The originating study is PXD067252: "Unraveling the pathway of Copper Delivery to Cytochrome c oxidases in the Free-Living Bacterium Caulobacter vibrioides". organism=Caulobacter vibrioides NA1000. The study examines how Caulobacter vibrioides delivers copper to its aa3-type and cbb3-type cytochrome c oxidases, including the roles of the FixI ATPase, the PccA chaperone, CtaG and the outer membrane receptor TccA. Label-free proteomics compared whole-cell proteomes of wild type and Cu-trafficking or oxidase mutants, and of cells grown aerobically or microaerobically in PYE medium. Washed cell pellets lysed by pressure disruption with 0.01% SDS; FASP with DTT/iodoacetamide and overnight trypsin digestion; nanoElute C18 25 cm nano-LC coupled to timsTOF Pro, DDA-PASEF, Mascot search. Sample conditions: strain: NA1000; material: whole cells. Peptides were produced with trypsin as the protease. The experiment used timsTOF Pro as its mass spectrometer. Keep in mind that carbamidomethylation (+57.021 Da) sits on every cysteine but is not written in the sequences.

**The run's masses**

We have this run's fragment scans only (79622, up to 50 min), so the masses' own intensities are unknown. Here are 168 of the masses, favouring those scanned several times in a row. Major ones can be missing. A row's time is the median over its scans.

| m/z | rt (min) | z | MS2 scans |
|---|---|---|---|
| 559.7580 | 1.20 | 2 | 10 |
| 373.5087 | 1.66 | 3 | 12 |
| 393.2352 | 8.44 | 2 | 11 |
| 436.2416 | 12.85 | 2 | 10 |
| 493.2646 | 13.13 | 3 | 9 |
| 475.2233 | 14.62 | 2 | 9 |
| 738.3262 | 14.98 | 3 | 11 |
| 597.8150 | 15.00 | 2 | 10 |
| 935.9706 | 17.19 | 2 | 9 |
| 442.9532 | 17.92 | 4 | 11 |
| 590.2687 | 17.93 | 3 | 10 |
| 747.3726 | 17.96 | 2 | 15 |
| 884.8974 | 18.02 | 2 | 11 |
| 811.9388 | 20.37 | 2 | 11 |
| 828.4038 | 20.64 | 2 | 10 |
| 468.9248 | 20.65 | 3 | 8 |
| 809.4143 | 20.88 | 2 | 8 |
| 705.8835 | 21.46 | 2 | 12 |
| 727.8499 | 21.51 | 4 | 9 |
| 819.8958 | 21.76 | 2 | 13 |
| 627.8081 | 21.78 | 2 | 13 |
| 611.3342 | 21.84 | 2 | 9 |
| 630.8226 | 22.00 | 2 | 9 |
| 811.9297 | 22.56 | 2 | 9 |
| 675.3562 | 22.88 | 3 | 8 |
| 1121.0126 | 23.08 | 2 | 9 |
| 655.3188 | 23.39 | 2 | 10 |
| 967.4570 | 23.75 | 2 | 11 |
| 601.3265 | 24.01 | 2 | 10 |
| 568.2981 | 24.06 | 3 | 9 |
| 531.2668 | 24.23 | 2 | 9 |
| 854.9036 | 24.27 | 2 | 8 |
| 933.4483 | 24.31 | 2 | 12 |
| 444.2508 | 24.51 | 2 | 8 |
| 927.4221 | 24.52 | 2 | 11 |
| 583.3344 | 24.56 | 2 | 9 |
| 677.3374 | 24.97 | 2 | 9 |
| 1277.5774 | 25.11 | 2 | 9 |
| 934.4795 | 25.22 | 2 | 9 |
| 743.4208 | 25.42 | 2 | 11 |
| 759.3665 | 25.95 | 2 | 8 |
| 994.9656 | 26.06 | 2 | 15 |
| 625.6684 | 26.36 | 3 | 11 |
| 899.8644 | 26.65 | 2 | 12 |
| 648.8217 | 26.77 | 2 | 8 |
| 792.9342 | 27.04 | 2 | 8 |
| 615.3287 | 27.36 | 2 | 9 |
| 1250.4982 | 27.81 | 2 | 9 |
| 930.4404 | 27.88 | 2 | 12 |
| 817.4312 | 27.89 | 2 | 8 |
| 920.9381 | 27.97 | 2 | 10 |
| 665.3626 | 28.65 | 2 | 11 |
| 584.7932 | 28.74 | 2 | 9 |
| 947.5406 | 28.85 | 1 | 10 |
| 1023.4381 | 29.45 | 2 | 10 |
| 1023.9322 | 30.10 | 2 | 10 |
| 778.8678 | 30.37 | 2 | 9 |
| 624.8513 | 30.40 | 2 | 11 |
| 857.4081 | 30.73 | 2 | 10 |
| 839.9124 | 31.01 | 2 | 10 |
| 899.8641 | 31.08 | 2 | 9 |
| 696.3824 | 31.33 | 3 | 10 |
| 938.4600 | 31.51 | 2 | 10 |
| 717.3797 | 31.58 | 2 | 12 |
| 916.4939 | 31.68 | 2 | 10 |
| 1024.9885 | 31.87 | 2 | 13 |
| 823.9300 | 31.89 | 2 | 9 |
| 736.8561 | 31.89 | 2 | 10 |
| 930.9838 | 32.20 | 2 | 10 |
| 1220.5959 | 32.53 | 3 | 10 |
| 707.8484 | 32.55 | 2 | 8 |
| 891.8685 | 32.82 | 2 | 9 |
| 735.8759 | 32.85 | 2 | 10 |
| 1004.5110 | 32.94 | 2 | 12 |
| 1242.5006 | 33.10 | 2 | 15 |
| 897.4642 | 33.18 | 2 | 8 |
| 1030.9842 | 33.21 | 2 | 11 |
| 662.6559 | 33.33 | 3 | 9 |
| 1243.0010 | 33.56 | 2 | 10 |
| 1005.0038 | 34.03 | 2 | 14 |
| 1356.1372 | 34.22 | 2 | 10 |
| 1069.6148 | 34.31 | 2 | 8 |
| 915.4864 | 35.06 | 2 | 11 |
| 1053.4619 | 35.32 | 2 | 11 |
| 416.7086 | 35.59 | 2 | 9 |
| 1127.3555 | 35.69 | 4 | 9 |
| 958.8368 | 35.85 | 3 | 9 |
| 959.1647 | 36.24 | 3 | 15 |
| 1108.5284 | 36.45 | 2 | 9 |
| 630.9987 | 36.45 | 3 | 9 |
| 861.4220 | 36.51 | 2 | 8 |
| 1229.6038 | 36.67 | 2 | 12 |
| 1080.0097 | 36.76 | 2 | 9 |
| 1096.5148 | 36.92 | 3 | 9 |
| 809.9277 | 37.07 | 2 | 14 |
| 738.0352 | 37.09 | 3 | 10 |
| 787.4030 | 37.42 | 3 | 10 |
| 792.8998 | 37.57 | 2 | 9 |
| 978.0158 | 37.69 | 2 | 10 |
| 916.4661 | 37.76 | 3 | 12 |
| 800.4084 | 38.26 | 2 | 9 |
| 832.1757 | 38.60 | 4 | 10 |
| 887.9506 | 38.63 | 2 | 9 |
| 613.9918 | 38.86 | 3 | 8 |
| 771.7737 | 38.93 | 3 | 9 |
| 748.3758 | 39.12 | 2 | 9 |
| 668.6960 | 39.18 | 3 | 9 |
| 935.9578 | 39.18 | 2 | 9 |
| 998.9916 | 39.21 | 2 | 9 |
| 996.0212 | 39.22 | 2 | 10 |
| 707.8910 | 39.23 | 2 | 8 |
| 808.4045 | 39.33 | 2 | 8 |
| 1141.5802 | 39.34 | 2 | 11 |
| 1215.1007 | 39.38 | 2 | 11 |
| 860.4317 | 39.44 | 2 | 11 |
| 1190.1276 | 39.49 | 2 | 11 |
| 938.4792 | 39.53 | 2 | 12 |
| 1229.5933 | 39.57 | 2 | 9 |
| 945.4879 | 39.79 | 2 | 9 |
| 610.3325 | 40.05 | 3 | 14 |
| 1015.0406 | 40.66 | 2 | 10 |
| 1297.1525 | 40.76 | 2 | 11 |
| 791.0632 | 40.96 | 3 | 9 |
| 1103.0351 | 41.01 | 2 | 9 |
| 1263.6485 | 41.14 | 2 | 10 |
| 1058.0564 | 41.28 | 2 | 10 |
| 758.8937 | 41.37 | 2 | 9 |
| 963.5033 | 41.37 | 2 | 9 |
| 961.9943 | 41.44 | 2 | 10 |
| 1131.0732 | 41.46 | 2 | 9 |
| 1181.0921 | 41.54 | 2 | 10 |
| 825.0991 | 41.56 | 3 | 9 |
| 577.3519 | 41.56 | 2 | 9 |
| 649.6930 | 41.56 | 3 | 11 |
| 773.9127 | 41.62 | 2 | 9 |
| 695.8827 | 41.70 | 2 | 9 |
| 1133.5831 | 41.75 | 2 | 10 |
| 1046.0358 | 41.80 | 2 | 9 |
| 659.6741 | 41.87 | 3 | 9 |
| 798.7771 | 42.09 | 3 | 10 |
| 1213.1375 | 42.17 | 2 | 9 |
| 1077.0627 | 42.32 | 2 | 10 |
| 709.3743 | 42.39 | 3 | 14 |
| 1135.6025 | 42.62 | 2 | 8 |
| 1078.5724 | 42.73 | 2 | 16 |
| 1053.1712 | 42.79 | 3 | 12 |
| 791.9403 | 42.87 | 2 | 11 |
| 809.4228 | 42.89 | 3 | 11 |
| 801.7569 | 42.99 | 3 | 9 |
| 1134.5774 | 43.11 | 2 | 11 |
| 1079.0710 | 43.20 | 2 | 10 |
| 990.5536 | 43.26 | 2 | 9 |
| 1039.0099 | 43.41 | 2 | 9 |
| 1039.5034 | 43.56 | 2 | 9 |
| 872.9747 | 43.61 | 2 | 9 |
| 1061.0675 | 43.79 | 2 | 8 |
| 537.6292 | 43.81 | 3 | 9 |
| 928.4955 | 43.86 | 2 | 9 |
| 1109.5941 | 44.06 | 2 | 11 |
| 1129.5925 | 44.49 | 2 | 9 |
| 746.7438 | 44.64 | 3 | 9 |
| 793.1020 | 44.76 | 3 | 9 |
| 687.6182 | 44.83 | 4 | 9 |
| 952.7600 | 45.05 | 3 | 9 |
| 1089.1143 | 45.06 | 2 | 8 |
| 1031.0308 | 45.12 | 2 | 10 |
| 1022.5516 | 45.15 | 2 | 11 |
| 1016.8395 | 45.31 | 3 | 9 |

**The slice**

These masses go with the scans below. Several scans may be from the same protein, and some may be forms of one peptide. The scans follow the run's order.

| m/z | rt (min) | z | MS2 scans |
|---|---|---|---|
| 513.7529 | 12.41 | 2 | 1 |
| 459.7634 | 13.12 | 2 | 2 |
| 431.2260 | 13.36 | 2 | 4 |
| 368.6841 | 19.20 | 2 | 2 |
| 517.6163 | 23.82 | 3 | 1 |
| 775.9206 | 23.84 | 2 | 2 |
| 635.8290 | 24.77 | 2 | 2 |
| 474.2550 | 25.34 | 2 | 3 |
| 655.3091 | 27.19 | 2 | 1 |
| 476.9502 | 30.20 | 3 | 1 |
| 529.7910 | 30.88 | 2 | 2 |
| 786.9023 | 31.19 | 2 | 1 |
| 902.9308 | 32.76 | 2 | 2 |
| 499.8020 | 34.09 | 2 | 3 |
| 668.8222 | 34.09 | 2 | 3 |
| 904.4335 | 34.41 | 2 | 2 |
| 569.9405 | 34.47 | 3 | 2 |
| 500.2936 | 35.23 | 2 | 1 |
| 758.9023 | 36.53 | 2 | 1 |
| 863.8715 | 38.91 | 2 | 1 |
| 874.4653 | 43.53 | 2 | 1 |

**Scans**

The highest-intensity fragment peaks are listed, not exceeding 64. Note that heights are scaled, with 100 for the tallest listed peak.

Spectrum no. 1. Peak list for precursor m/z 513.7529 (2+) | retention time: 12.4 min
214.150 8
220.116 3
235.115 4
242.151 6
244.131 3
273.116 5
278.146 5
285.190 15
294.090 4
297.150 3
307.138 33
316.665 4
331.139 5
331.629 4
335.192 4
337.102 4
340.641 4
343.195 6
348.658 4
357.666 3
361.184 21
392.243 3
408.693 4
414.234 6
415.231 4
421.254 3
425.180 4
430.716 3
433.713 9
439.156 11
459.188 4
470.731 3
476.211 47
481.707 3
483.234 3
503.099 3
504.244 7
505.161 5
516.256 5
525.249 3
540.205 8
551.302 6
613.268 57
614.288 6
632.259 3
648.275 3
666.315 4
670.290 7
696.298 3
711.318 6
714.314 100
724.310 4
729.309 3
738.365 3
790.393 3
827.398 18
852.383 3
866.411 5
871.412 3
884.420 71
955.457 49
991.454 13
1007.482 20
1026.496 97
Peak identities:
- y3 +ADR, 361.18
- y4 +D, 476.21
- y5 +H, 613.27
- y5++, 307.14
- y6 +T, 714.31
- y7 +L, 827.40
- y8 +G, 884.42
- y9 +A, 955.46
- b5, 414.23
- b7 +HD, 666.32
- b9 +AD, 852.38
- y2-NH3, 273.12
- y6-H2O, 696.30
- y6-H2O++, 348.66
- y8-H2O, 866.41
- y8-H2O++, 433.71
- p, 1026.50
- AGL internal, 242.15
- AGLT internal, 343.20
- THDA internal, 425.18
- HDAD internal, 439.16
Rank 1: AAGLTHDADR (prob. 99%)
From: Lysophospholipase L2 (CCNA_01808, A0A0H3C897)

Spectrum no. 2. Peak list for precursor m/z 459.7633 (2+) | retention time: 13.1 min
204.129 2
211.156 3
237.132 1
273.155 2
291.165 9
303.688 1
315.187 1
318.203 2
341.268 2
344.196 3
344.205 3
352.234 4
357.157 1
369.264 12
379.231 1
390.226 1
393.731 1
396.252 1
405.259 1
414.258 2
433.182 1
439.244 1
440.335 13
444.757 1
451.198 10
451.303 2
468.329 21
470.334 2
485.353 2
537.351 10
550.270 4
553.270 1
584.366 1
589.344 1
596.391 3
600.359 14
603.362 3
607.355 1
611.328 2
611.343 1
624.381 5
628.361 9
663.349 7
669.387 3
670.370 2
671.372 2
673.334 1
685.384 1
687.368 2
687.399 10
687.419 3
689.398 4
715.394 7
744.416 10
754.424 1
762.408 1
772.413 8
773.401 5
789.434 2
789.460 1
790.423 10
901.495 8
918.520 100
Peak identities:
- y3 +SGK, 291.17
- y4 +C, 451.20
- y5 +V, 550.27
- y6 +I, 663.35
- y7 +V, 762.41
- b3 +RVI, 369.26
- b4 +V, 468.33
- b5 +C, 628.36
- b6 +S, 715.39
- b7 +G, 772.41
- y3-H2O, 273.16
- y4-H2O, 433.18
- y7-H2O, 744.42
- b3-NH3, 352.23
- b4-NH3, 451.30
- b5-NH3, 611.33
- a3, 341.27
- a4, 440.34
- a6, 687.40
- p, 918.52
Rank 1: RVIVCSGK (prob. 99%)
From: 2-oxoglutarate dehydrogenase E1 component (sucA, A0A0H3C4B5)

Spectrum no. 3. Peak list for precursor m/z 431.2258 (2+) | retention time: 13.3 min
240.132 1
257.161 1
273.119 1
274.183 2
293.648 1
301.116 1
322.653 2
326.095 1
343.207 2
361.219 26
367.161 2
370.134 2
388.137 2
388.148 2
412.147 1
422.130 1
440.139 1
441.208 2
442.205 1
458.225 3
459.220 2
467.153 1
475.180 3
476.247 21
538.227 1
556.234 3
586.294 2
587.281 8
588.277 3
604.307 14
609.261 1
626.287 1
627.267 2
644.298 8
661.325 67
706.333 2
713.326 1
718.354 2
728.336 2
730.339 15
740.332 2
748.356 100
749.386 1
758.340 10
Peak identities:
- y2 +VR, 274.18
- y3 +S, 361.22
- y4 +D, 476.25
- y5 +Q, 604.31
- y6 +G, 661.33
- y7 +S, 748.36
- y2-NH3, 257.16
- y3-H2O, 343.21
- y4-NH3, 459.22
- y5-H2O, 586.29
- y5-NH3, 587.28
- y5-H2O++, 293.65
- y6-NH3, 644.30
- y6-NH3++, 322.65
- y7-H2O, 730.34
- b3-H2O, 240.13
- SGQ internal, 273.12
- GQD internal, 301.12
- SGQD internal, 388.15
Rank 1: LSGQDSVR (prob. 99%)
From: 2-oxoglutarate dehydrogenase E1 component (sucA, A0A0H3C4B5)

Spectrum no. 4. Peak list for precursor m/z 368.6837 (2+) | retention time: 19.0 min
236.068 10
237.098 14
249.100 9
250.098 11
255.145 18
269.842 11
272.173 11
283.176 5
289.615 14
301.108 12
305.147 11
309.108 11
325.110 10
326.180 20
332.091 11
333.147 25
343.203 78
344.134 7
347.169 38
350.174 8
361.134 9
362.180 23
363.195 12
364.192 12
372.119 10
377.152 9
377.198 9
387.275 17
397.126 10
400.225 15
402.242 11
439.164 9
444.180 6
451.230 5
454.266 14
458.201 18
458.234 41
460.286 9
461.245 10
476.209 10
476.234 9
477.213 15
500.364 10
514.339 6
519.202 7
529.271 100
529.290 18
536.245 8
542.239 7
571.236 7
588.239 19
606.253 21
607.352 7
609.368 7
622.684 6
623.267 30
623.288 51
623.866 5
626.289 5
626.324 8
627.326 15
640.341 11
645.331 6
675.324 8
Peak identities: none
Rank 1: unidentified

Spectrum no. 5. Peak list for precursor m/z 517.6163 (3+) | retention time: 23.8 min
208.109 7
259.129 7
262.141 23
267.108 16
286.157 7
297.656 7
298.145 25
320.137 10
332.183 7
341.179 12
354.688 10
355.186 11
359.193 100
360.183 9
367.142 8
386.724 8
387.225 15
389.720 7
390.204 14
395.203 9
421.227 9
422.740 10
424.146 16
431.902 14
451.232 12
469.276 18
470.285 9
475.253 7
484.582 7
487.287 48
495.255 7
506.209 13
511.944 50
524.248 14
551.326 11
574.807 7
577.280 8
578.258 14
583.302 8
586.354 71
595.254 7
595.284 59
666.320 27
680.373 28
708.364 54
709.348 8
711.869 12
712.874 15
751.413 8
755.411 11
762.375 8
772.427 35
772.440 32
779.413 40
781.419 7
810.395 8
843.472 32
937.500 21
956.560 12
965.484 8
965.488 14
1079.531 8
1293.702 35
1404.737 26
Peak identities:
- y2 +DK, 262.14
- y3 +P, 359.19
- y4 +K, 487.29
- y5 +V, 586.35
- y6 +W, 772.44
- y6++, 386.72
- y7 +A, 843.47
- y8 +L, 956.56
- y11 +HEA, 1293.70
- y11+++, 431.90
- y12++ +E, 711.87
- b3 +KEH, 395.20
- b4 +E, 524.25
- b5 +A, 595.28
- b5++, 298.15
- b6 +L, 708.36
- b6++, 354.69
- b7 +A, 779.41
- b7++, 390.20
- b8 +W, 965.48
- b12, 1404.74
- y3-H2O, 341.18
- y4-H2O, 469.28
- y6-NH3, 755.41
- b5-H2O, 577.28
- b5-NH3, 578.26
- b7-NH3, 762.38
- a6, 680.37
- a7, 751.41
- p-NH3+++, 511.94
- EH internal, 267.11
- WV internal, 286.16
- HEAL internal, 451.23
Rank 1: KEHEALAWVKPDK (prob. 99%)
From: 8-oxo-dGTP diphosphatase (CCNA_00876, A0A0H3C810)

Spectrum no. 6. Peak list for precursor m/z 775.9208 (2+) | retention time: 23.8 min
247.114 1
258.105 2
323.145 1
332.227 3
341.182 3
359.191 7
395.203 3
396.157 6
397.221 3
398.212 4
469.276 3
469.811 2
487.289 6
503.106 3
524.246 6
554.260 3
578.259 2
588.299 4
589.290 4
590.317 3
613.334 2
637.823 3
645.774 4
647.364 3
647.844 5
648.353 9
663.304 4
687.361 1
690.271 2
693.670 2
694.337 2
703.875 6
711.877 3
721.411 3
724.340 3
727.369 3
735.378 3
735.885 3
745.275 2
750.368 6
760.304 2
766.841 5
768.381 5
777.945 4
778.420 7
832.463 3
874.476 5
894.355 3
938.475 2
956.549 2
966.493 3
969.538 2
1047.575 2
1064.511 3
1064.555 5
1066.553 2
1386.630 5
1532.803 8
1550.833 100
The same neutral mass as scan 5, at another charge and at about the same time. Recurring here: scan 5's b3, b4, y3, y4, y8 and y12++.
Peak identities:
- y3 +PDK, 359.19
- y4 +K, 487.29
- y8, 956.55
- y12++, 711.88
- b3 +KEH, 395.20
- b4 +E, 524.25
- b9, 1064.56
- y3-H2O, 341.18
- y4-H2O, 469.28
- b5-NH3, 578.26
- p, 1550.83
Rank 1: KEHEALAWVKPDK (prob. 90%)
From: 8-oxo-dGTP diphosphatase (CCNA_00876, A0A0H3C810)

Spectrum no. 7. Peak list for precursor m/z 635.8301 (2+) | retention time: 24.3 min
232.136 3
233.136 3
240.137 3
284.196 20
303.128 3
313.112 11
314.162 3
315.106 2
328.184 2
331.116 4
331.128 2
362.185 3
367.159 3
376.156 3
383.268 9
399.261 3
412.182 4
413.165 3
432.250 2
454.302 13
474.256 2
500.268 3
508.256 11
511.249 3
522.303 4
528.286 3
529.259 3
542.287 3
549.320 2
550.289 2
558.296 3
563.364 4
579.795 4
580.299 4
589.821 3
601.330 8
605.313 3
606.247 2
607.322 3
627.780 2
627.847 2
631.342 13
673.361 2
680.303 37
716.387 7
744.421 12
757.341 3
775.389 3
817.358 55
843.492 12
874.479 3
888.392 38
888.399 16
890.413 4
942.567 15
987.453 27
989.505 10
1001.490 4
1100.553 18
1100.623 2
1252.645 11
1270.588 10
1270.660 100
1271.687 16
Peak identities:
- y4, 508.26
- y6 +GD, 680.30
- y7 +H, 817.36
- y8 +A, 888.40
- y9 +V, 987.45
- y10 +I, 1100.55
- b3 +AVI, 284.20
- b4 +V, 383.27
- b5 +A, 454.30
- y5-NH3, 606.25
- b10-H2O++, 511.25
- p, 1270.66
Rank 1: AVIVAHGDFEGR (prob. 99%)
From: tRNA threonylcarbamoyladenosine biosynthesis protein TsaE (CCNA_03648, A0A0H3CDN3)

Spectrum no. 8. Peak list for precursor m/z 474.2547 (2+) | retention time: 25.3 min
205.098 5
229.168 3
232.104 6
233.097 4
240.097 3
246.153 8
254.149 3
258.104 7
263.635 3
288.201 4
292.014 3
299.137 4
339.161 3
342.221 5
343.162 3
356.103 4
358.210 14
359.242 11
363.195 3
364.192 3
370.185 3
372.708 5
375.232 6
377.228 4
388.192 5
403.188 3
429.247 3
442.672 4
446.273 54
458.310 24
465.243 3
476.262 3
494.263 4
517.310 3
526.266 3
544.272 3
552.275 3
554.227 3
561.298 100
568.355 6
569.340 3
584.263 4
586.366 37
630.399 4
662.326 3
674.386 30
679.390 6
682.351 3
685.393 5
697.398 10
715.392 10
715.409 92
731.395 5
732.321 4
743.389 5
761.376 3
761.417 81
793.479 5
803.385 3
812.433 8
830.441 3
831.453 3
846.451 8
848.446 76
Peak identities:
- y2 +AR, 246.15
- y3 +L, 359.24
- y4 +V, 458.31
- y5 +Q, 586.37
- y6 +E, 715.41
- y6++, 358.21
- y7 +M, 846.45
- b2 +TM, 233.10
- y5-NH3, 569.34
- y6-H2O, 697.40
- a2, 205.10
- p-H2O++, 465.24
Rank 1: TMEQVLAR (prob. 99%)
From: Regulatory protein VirG (CCNA_01240, A0A0H3C6V8)
Probably mixed in: VSSLDASLR, 2+, precursor 474.26. Ions: y2 288.20, y3 375.23, y4 446.27, y5 561.30, y6 674.39, y7 761.42, y8 848.45

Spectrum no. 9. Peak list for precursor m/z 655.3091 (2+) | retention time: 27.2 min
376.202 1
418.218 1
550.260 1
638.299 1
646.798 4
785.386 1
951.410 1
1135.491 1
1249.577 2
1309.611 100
Peak identities:
- y3 +GWR, 418.22
- b10, 1135.49
- p-NH3++, 646.80
- p, 1309.61
Rank 1: RPMSEFSGGWR (prob. 60%)
From: ABC transporter ATP-binding protein (CCNA_01769, A0A0H3C913), if the peptide is right

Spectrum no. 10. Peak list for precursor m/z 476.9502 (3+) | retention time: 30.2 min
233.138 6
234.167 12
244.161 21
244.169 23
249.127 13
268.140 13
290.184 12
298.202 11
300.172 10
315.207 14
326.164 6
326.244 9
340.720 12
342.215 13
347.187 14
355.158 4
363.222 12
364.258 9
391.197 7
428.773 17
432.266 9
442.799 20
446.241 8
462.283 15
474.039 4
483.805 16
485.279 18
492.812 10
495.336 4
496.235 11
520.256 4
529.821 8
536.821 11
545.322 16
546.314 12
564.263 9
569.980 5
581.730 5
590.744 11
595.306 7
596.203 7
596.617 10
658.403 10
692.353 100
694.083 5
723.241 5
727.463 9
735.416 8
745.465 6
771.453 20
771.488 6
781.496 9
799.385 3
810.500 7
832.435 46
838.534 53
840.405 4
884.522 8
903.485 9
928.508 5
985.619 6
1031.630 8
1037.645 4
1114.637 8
Peak identities:
- y2 +PK, 244.17
- y3 +A, 315.21
- y4 +M, 446.24
- y5 +V, 545.32
- y6 +I, 658.40
- y7 +L, 771.49
- b6, 771.45
- b7 +I, 884.52
- b9 +VM, 1114.64
- b8-NH3++, 483.81
- a2, 249.13
Rank 1: EFRKPLIVMAPK (prob. 99%)
From: 2-oxoglutarate dehydrogenase E1 component (sucA, A0A0H3C4B5)

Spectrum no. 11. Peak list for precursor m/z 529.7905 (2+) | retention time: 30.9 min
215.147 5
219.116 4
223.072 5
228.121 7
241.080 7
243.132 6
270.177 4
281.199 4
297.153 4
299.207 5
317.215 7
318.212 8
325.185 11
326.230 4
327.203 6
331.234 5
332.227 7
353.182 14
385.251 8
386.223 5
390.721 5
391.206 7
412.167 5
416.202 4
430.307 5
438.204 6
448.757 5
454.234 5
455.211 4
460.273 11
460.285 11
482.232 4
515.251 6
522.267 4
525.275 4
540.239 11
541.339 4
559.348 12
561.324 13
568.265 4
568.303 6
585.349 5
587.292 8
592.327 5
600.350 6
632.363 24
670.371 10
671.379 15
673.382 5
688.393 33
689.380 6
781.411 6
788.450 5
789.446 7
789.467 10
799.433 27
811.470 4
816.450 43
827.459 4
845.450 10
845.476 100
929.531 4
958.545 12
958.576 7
Peak identities:
- y3 +GIK, 317.22
- y4 +L, 430.31
- y5 +E, 559.35
- y6 +E, 688.39
- y7 +Q, 816.45
- y8 +L, 929.53
- b2 +EL, 243.13
- y3-H2O, 299.21
- y5-H2O, 541.34
- y6-H2O, 670.37
- y7-NH3, 799.43
- b3-H2O, 353.18
- b4-H2O, 482.23
Rank 1: ELQEELGIK (prob. 99%)
From: 8-oxo-dGTP diphosphatase (CCNA_00876, A0A0H3C810)
Probably mixed in: VLGGVATEALK, 2+, precursor 529.32. Ions: b4 327.20, y3 331.23, y5 561.32, y6 632.36, y8 788.45, y9 845.48

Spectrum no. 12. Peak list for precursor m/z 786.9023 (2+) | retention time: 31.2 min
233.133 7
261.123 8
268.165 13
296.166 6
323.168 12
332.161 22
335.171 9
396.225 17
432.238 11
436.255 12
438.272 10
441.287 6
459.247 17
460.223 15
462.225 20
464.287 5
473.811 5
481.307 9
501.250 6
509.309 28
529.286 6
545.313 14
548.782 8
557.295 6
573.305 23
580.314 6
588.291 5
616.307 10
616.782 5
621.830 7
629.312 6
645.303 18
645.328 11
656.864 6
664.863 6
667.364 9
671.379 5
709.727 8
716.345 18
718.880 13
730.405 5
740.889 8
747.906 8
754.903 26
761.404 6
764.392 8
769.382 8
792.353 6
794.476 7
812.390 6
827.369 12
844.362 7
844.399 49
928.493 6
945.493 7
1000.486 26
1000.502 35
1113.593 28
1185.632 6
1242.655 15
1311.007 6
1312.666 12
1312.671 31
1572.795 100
Peak identities:
- y3 +FHR, 459.25
- y4 +E, 588.29
- y5 +G, 645.30
- y6 +A, 716.35
- y7 +Q, 844.40
- y9 +GV, 1000.50
- y10 +L, 1113.59
- y10++, 557.30
- y13 +AGA, 1312.67
- b2 +M(ox)I, 261.12
- b3 +A, 332.16
- b5 +GA, 460.22
- b6 +L, 573.31
- b10, 928.49
- y7-NH3, 827.37
- y10-NH3++, 548.78
- b3-CH4SO, 268.17
- b5-CH4SO, 396.23
- b6-CH4SO, 509.31
- a2, 233.13
- a6, 545.31
- p-CH4SO++, 754.90
- p, 1572.80
Rank 1: M(ox)IAGALGVQAGEFHR (prob. 99%)
From: ABC transporter ATP-binding protein (CCNA_01769, A0A0H3C913)

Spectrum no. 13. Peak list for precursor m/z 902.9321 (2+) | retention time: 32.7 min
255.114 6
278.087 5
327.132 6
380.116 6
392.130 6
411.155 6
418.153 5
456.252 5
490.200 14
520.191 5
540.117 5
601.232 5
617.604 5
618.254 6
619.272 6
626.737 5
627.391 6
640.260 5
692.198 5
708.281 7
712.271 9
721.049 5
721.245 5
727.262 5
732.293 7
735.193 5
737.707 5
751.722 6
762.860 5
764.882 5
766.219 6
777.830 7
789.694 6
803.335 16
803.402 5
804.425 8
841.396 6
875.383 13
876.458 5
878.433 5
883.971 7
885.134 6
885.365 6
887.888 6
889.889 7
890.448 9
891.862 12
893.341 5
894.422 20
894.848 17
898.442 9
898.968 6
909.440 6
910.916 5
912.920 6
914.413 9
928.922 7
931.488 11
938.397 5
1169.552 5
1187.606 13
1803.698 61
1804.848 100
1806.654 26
Peak identities:
- y8, 931.49
- y11 +NAA, 1187.61
- y14++ +NVQ, 764.88
- b4, 490.20
- b5 +Q, 618.25
- b6 +N, 732.29
- b7 +A, 803.34
- y4-H2O, 456.25
- b3-CH4SO, 327.13
- b5-NH3, 601.23
- p-NH3++, 894.42
- p, 1804.85
Rank 1: M(ox)ENVQNAAQSELEAVR (prob. 90%)
From: Regulatory protein VirG (CCNA_01240, A0A0H3C6V8)

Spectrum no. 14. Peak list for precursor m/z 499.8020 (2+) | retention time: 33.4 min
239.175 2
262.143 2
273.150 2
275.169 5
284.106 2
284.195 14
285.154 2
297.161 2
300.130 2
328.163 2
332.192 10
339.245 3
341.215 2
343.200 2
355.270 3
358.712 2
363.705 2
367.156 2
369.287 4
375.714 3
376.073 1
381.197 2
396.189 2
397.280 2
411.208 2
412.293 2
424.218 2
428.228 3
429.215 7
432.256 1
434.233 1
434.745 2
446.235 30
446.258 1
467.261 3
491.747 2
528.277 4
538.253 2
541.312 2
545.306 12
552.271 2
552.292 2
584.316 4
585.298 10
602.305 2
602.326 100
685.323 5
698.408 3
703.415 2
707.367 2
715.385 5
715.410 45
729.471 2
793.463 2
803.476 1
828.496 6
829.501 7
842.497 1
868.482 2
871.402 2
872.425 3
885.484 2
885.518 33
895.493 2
Peak identities:
- y3 +AGK, 275.17
- y4 +G, 332.19
- y5 +N, 446.24
- y6 +V, 545.31
- y7 +G, 602.33
- y8 +L, 715.41
- y9 +L, 828.50
- y10 +G, 885.52
- b3 +IGL, 284.20
- b4 +L, 397.28
- y5-NH3, 429.22
- y6-NH3, 528.28
- y7-NH3, 585.30
- y10-NH3, 868.48
- y10-NH3++, 434.75
- a4, 369.29
- NGAG internal, 300.13
- GVNG internal, 328.16
- GLLG internal, 341.22
- y9 isotope, 829.50
Rank 1: IGLLGVNGAGK (prob. 99%)
From: ABC transporter ATP-binding protein (CCNA_01769, A0A0H3C913)

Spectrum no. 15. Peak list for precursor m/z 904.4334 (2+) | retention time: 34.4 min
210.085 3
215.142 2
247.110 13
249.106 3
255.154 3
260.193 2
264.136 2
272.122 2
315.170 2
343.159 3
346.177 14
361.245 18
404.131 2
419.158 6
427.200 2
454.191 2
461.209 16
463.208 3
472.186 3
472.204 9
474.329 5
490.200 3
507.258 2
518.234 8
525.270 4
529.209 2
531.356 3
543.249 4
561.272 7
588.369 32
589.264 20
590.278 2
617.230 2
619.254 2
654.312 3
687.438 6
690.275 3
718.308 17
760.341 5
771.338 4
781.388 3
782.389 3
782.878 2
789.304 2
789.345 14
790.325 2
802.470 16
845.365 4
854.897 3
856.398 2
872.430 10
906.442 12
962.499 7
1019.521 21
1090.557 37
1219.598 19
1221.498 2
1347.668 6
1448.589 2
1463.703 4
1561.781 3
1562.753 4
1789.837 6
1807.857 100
Peak identities:
- y2 +LK, 260.19
- y3 +T, 361.25
- y4 +I, 474.33
- y5 +G, 531.36
- y6 +G, 588.37
- y7 +V, 687.44
- y8 +D, 802.47
- y9 +C, 962.50
- y10 +G, 1019.52
- y11 +A, 1090.56
- y12 +E, 1219.60
- y14 +GA, 1347.67
- y16 +VD, 1561.78
- y16++, 781.39
- y17++ +M(ox), 854.90
- b2 +VM(ox), 247.11
- b3 +V, 346.18
- b4 +D, 461.21
- b5 +G, 518.23
- b6 +A, 589.26
- b7 +E, 718.31
- b8 +A, 789.35
- b6-CH4SO, 525.27
- b7-CH4SO, 654.31
- b8-H2O, 771.34
- a6, 561.27
- p-CH4SO++, 872.43
- p, 1807.86
- VDGA internal, 343.16
- M(ox)VDG internal, 419.16
Rank 1: VM(ox)VDGAEAGCDVGGITLK (prob. 99%)
From: 2-oxoglutarate dehydrogenase E1 component (sucA, A0A0H3C4B5)

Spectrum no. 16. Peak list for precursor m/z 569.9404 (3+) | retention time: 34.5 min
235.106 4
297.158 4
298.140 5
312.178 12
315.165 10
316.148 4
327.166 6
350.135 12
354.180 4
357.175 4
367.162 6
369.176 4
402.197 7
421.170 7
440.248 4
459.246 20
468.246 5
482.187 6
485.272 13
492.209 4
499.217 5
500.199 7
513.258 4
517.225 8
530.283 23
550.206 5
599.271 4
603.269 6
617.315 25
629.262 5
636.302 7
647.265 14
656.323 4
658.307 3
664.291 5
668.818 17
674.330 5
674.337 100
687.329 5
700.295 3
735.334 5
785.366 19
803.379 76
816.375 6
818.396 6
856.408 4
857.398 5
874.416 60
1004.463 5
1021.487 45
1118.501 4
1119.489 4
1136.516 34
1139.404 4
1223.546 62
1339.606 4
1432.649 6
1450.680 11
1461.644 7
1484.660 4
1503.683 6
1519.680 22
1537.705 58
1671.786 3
Peak identities:
- y2 +HR, 312.18
- y3 +F, 459.25
- y4 +A, 530.28
- y5 +S, 617.32
- y6 +G, 674.34
- y7 +E, 803.38
- y7++, 402.20
- y8 +A, 874.42
- y9 +F, 1021.49
- y10 +D, 1136.52
- y11 +S, 1223.55
- y12++ +L, 668.82
- y13 +N, 1450.68
- y14 +S, 1537.71
- b5, 485.27
- b7 +SD, 687.33
- y4-NH3, 513.26
- y6-H2O, 656.32
- y7-H2O, 785.37
- y8-H2O, 856.41
- y8-NH3, 857.40
- y9-NH3, 1004.46
- y10-H2O, 1118.50
- y10-NH3, 1119.49
- y11-H2O++, 603.27
- y13-H2O, 1432.65
- y14-H2O, 1519.68
- b4-H2O, 354.18
- b5-NH3, 468.25
- SNL-H2O internal, 297.16
- LSD-H2O internal, 298.14
- SNL internal, 315.17
- LSD internal, 316.15
- SDF internal, 350.14
- SDFA internal, 421.17
Rank 1: AVSNLSDFAEGSAFHR (prob. 99%)
From: 2-oxoglutarate dehydrogenase E1 component (sucA, A0A0H3C4B5)

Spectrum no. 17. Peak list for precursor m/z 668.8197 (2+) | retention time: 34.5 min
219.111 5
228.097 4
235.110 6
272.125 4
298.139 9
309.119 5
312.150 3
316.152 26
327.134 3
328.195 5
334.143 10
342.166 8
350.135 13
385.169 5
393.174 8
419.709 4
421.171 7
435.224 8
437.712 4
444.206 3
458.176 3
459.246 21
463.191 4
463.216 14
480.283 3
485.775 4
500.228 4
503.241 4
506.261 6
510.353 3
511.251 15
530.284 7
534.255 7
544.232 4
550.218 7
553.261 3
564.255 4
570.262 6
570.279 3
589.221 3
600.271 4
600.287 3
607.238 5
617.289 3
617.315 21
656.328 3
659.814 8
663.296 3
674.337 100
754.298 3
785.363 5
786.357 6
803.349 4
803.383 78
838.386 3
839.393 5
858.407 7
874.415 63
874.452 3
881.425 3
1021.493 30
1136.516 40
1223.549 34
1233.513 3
Compared with scan 16, this peptide measures about 371.17 Da lighter. Recurring here: scan 16's y4, y5, y6, y7, y8, y9, y10 and y11. Moved by the same mass: scan 16's b7 to 316.15 (b3 here).
Peak identities:
- y3 +FHR, 459.25
- y4 +A, 530.28
- y5 +S, 617.32
- y6 +G, 674.34
- y7 +E, 803.38
- y8 +A, 874.42
- y8++, 437.71
- y9 +F, 1021.49
- y9++, 511.25
- y10 +D, 1136.52
- y11 +S, 1223.55
- b3 +LSD, 316.15
- b4 +F, 463.22
- b5 +A, 534.26
- b6 +E, 663.30
- y5-NH3, 600.29
- y6-H2O, 656.33
- y7-H2O, 785.36
- y7-NH3, 786.36
- b3-H2O, 298.14
- a4, 435.22
- a5, 506.26
- p-H2O++, 659.81
- FA internal, 219.11
- SDF internal, 350.14
- SDFA internal, 421.17
Rank 1: LSDFAEGSAFHR (prob. 99%)
From: 2-oxoglutarate dehydrogenase E1 component (sucA, A0A0H3C4B5)

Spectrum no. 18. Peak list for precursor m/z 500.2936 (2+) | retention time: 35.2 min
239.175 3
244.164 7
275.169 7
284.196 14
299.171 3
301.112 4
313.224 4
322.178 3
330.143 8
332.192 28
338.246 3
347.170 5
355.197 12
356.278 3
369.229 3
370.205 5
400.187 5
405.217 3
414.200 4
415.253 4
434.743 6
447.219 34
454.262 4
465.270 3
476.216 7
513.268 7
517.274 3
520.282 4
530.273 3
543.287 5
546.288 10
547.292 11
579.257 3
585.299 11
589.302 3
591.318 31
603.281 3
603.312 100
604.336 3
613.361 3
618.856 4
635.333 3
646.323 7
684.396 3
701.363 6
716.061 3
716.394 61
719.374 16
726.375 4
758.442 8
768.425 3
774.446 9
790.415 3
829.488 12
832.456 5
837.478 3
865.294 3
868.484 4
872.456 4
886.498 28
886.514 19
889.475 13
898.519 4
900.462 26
Compared with scan 14, the neutral mass is about 0.98 Da heavier. Recurring here: that scan's b3, y3 and y4. Shifted by that mass: that scan's y5 to 447.22, y6 to 546.29, y7 to 603.31, y8 to 716.39, y10 to 886.50.
Peak identities:
- y3 +AGK, 275.17
- y4 +G, 332.19
- y5 +N(deam), 447.22
- y6 +V, 546.29
- y7 +G, 603.31
- y8 +L, 716.39
- y10 +GL, 886.50
- b3 +IGL, 284.20
- N(deam)GAG internal, 301.11
Rank 1: IGLLGVN(deam)GAGK (prob. 99%)
From: ABC transporter ATP-binding protein (CCNA_01769, A0A0H3C913)

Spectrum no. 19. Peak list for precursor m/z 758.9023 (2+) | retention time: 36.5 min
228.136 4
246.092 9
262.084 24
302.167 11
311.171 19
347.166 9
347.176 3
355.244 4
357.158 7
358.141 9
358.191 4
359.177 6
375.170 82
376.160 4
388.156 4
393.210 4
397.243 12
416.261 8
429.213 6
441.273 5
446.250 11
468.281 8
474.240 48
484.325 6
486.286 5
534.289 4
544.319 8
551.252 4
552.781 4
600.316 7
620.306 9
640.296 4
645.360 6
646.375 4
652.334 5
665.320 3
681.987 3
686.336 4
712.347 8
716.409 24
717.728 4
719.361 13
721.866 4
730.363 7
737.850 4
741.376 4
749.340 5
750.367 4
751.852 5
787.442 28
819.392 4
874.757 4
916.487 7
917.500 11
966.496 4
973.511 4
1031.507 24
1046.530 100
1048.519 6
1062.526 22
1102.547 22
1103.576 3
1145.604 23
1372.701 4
Peak identities:
- y4, 416.26
- y5 +Q, 544.32
- y6 +T, 645.36
- y7 +A, 716.41
- y8 +A, 787.44
- y9 +E, 916.49
- y10 +D, 1031.51
- y11 +A, 1102.55
- b3 +TLS, 302.17
- b5 +LA, 486.29
- b7 +DE, 730.36
- b4-H2O, 397.24
- b5-H2O, 468.28
- b7-H2O, 712.35
Rank 1: TLSLADEAATQALGR (prob. 99%)
From: tRNA threonylcarbamoyladenosine biosynthesis protein TsaE (CCNA_03648, A0A0H3CDN3)

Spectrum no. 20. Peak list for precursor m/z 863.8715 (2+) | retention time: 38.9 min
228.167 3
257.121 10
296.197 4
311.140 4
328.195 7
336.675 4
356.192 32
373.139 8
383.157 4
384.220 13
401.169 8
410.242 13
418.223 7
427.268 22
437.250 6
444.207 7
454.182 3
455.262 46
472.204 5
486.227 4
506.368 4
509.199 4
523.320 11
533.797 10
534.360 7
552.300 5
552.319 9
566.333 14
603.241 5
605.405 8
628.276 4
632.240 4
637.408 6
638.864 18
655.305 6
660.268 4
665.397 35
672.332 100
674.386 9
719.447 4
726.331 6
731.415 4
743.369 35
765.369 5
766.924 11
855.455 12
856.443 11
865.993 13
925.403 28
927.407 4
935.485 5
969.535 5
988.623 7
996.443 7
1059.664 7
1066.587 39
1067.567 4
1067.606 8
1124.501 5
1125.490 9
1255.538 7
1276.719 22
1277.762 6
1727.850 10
Peak identities:
- y3 +GWR, 418.22
- y6 +EFA, 765.37
- y7 +C, 925.40
- y8 +A, 996.44
- y10 +GA, 1124.50
- y11 +M, 1255.54
- y11++, 628.28
- b4, 401.17
- b5 +A, 472.20
- b6 +M, 603.24
- b7 +G, 660.27
- b4-H2O, 383.16
- a5, 444.21
Rank 1: AVDDAMGAACEFAGWR (prob. 90%)
From: Regulatory protein VirG (CCNA_01240, A0A0H3C6V8)

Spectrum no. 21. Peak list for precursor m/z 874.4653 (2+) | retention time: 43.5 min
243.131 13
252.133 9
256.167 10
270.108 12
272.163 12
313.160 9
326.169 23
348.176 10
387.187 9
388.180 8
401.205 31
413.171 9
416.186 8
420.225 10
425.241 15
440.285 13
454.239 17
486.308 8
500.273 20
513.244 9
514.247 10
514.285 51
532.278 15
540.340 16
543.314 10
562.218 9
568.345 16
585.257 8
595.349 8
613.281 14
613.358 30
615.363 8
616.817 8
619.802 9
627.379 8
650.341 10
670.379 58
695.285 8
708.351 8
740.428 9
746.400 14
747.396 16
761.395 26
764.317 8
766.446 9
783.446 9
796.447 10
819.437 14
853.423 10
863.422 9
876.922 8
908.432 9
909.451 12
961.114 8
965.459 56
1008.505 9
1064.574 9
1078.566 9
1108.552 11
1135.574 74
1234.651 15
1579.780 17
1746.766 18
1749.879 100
Peak identities:
- y4, 532.28
- y7 +FTQ, 908.43
- y8 +G, 965.46
- y9 +L, 1078.57
- y10 +G, 1135.57
- y11 +V, 1234.65
- b4, 401.21
- b5 +L, 514.29
- b6 +V, 613.36
- b7 +G, 670.38
- b8 +L, 783.45
- b3-H2O, 270.11
- b6-H2O, 595.35
Rank 1: ASEILVGLGFTQEDLR (prob. 90%)
From: ABC transporter ATP-binding protein (CCNA_01769, A0A0H3C913)

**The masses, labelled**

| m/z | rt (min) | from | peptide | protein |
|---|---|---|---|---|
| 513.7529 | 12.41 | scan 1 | AAGLTHDADR | Lysophospholipase L2 (A0A0H3C897) |
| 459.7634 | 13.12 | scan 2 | RVIVCSGK | sucA |
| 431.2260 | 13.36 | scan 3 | LSGQDSVR | sucA |
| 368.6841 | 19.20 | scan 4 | unlabelled | - |
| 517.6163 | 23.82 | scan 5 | KEHEALAWVKPDK | 8-oxo-dGTP diphosphatase (A0A0H3C810) |
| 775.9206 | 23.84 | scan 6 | KEHEALAWVKPDK | 8-oxo-dGTP diphosphatase (A0A0H3C810) |
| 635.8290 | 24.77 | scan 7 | AVIVAHGDFEGR | tRNA threonylcarbamoyladenosine biosynthesis protein TsaE (A0A0H3CDN3) |
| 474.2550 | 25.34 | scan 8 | TMEQVLAR | Regulatory protein VirG (A0A0H3C6V8) |
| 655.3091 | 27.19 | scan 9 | RPMSEFSGGWR (uncertain) | ABC transporter ATP-binding protein (A0A0H3C913), if the peptide is right |
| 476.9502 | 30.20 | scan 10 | EFRKPLIVMAPK | sucA |
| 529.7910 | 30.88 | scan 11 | ELQEELGIK | 8-oxo-dGTP diphosphatase (A0A0H3C810) |
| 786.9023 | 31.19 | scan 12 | M(ox)IAGALGVQAGEFHR | ABC transporter ATP-binding protein (A0A0H3C913) |
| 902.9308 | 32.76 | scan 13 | M(ox)ENVQNAAQSELEAVR | Regulatory protein VirG (A0A0H3C6V8) |
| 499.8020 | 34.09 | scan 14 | IGLLGVNGAGK | ABC transporter ATP-binding protein (A0A0H3C913) |
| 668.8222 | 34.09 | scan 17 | LSDFAEGSAFHR | sucA |
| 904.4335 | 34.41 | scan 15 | VM(ox)VDGAEAGCDVGGITLK | sucA |
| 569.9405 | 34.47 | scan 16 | AVSNLSDFAEGSAFHR | sucA |
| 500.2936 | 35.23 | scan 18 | IGLLGVN(deam)GAGK | ABC transporter ATP-binding protein (A0A0H3C913) |
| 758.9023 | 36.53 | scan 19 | TLSLADEAATQALGR | tRNA threonylcarbamoyladenosine biosynthesis protein TsaE (A0A0H3CDN3) |
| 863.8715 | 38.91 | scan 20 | AVDDAMGAACEFAGWR | Regulatory protein VirG (A0A0H3C6V8) |
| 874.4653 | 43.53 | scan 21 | ASEILVGLGFTQEDLR | ABC transporter ATP-binding protein (A0A0H3C913) |

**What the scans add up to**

- Scans 2, 3, 10, 15, 16 and 17: 6 peptides of 2-oxoglutarate dehydrogenase E1 component (sucA, A0A0H3C4B5). These scans cover residues 655-662, 810-821, 829-862 and 869-876 of its 987 residues.
- Scans 5, 6 and 11: 2 peptides of 8-oxo-dGTP diphosphatase (CCNA_00876, A0A0H3C810). These scans cover residues 55-63 and 101-113 of its 134 residues.
- Scans 7 and 19: 2 peptides of tRNA threonylcarbamoyladenosine biosynthesis protein TsaE (CCNA_03648, A0A0H3CDN3). These scans cover residues 3-17 and 133-144 of its 148 residues.
- Scans 8, 13 and 20: 3 peptides of Regulatory protein VirG (CCNA_01240, A0A0H3C6V8). These scans cover residues 1-16, 54-61 and 143-158 of its 254 residues.
- Scans 12, 14, 18 and 21: 3 peptides of ABC transporter ATP-binding protein (CCNA_01769, A0A0H3C913). These scans cover residues 125-140, 339-349 and 355-369 of its 621 residues. Scan 9 may belong here too.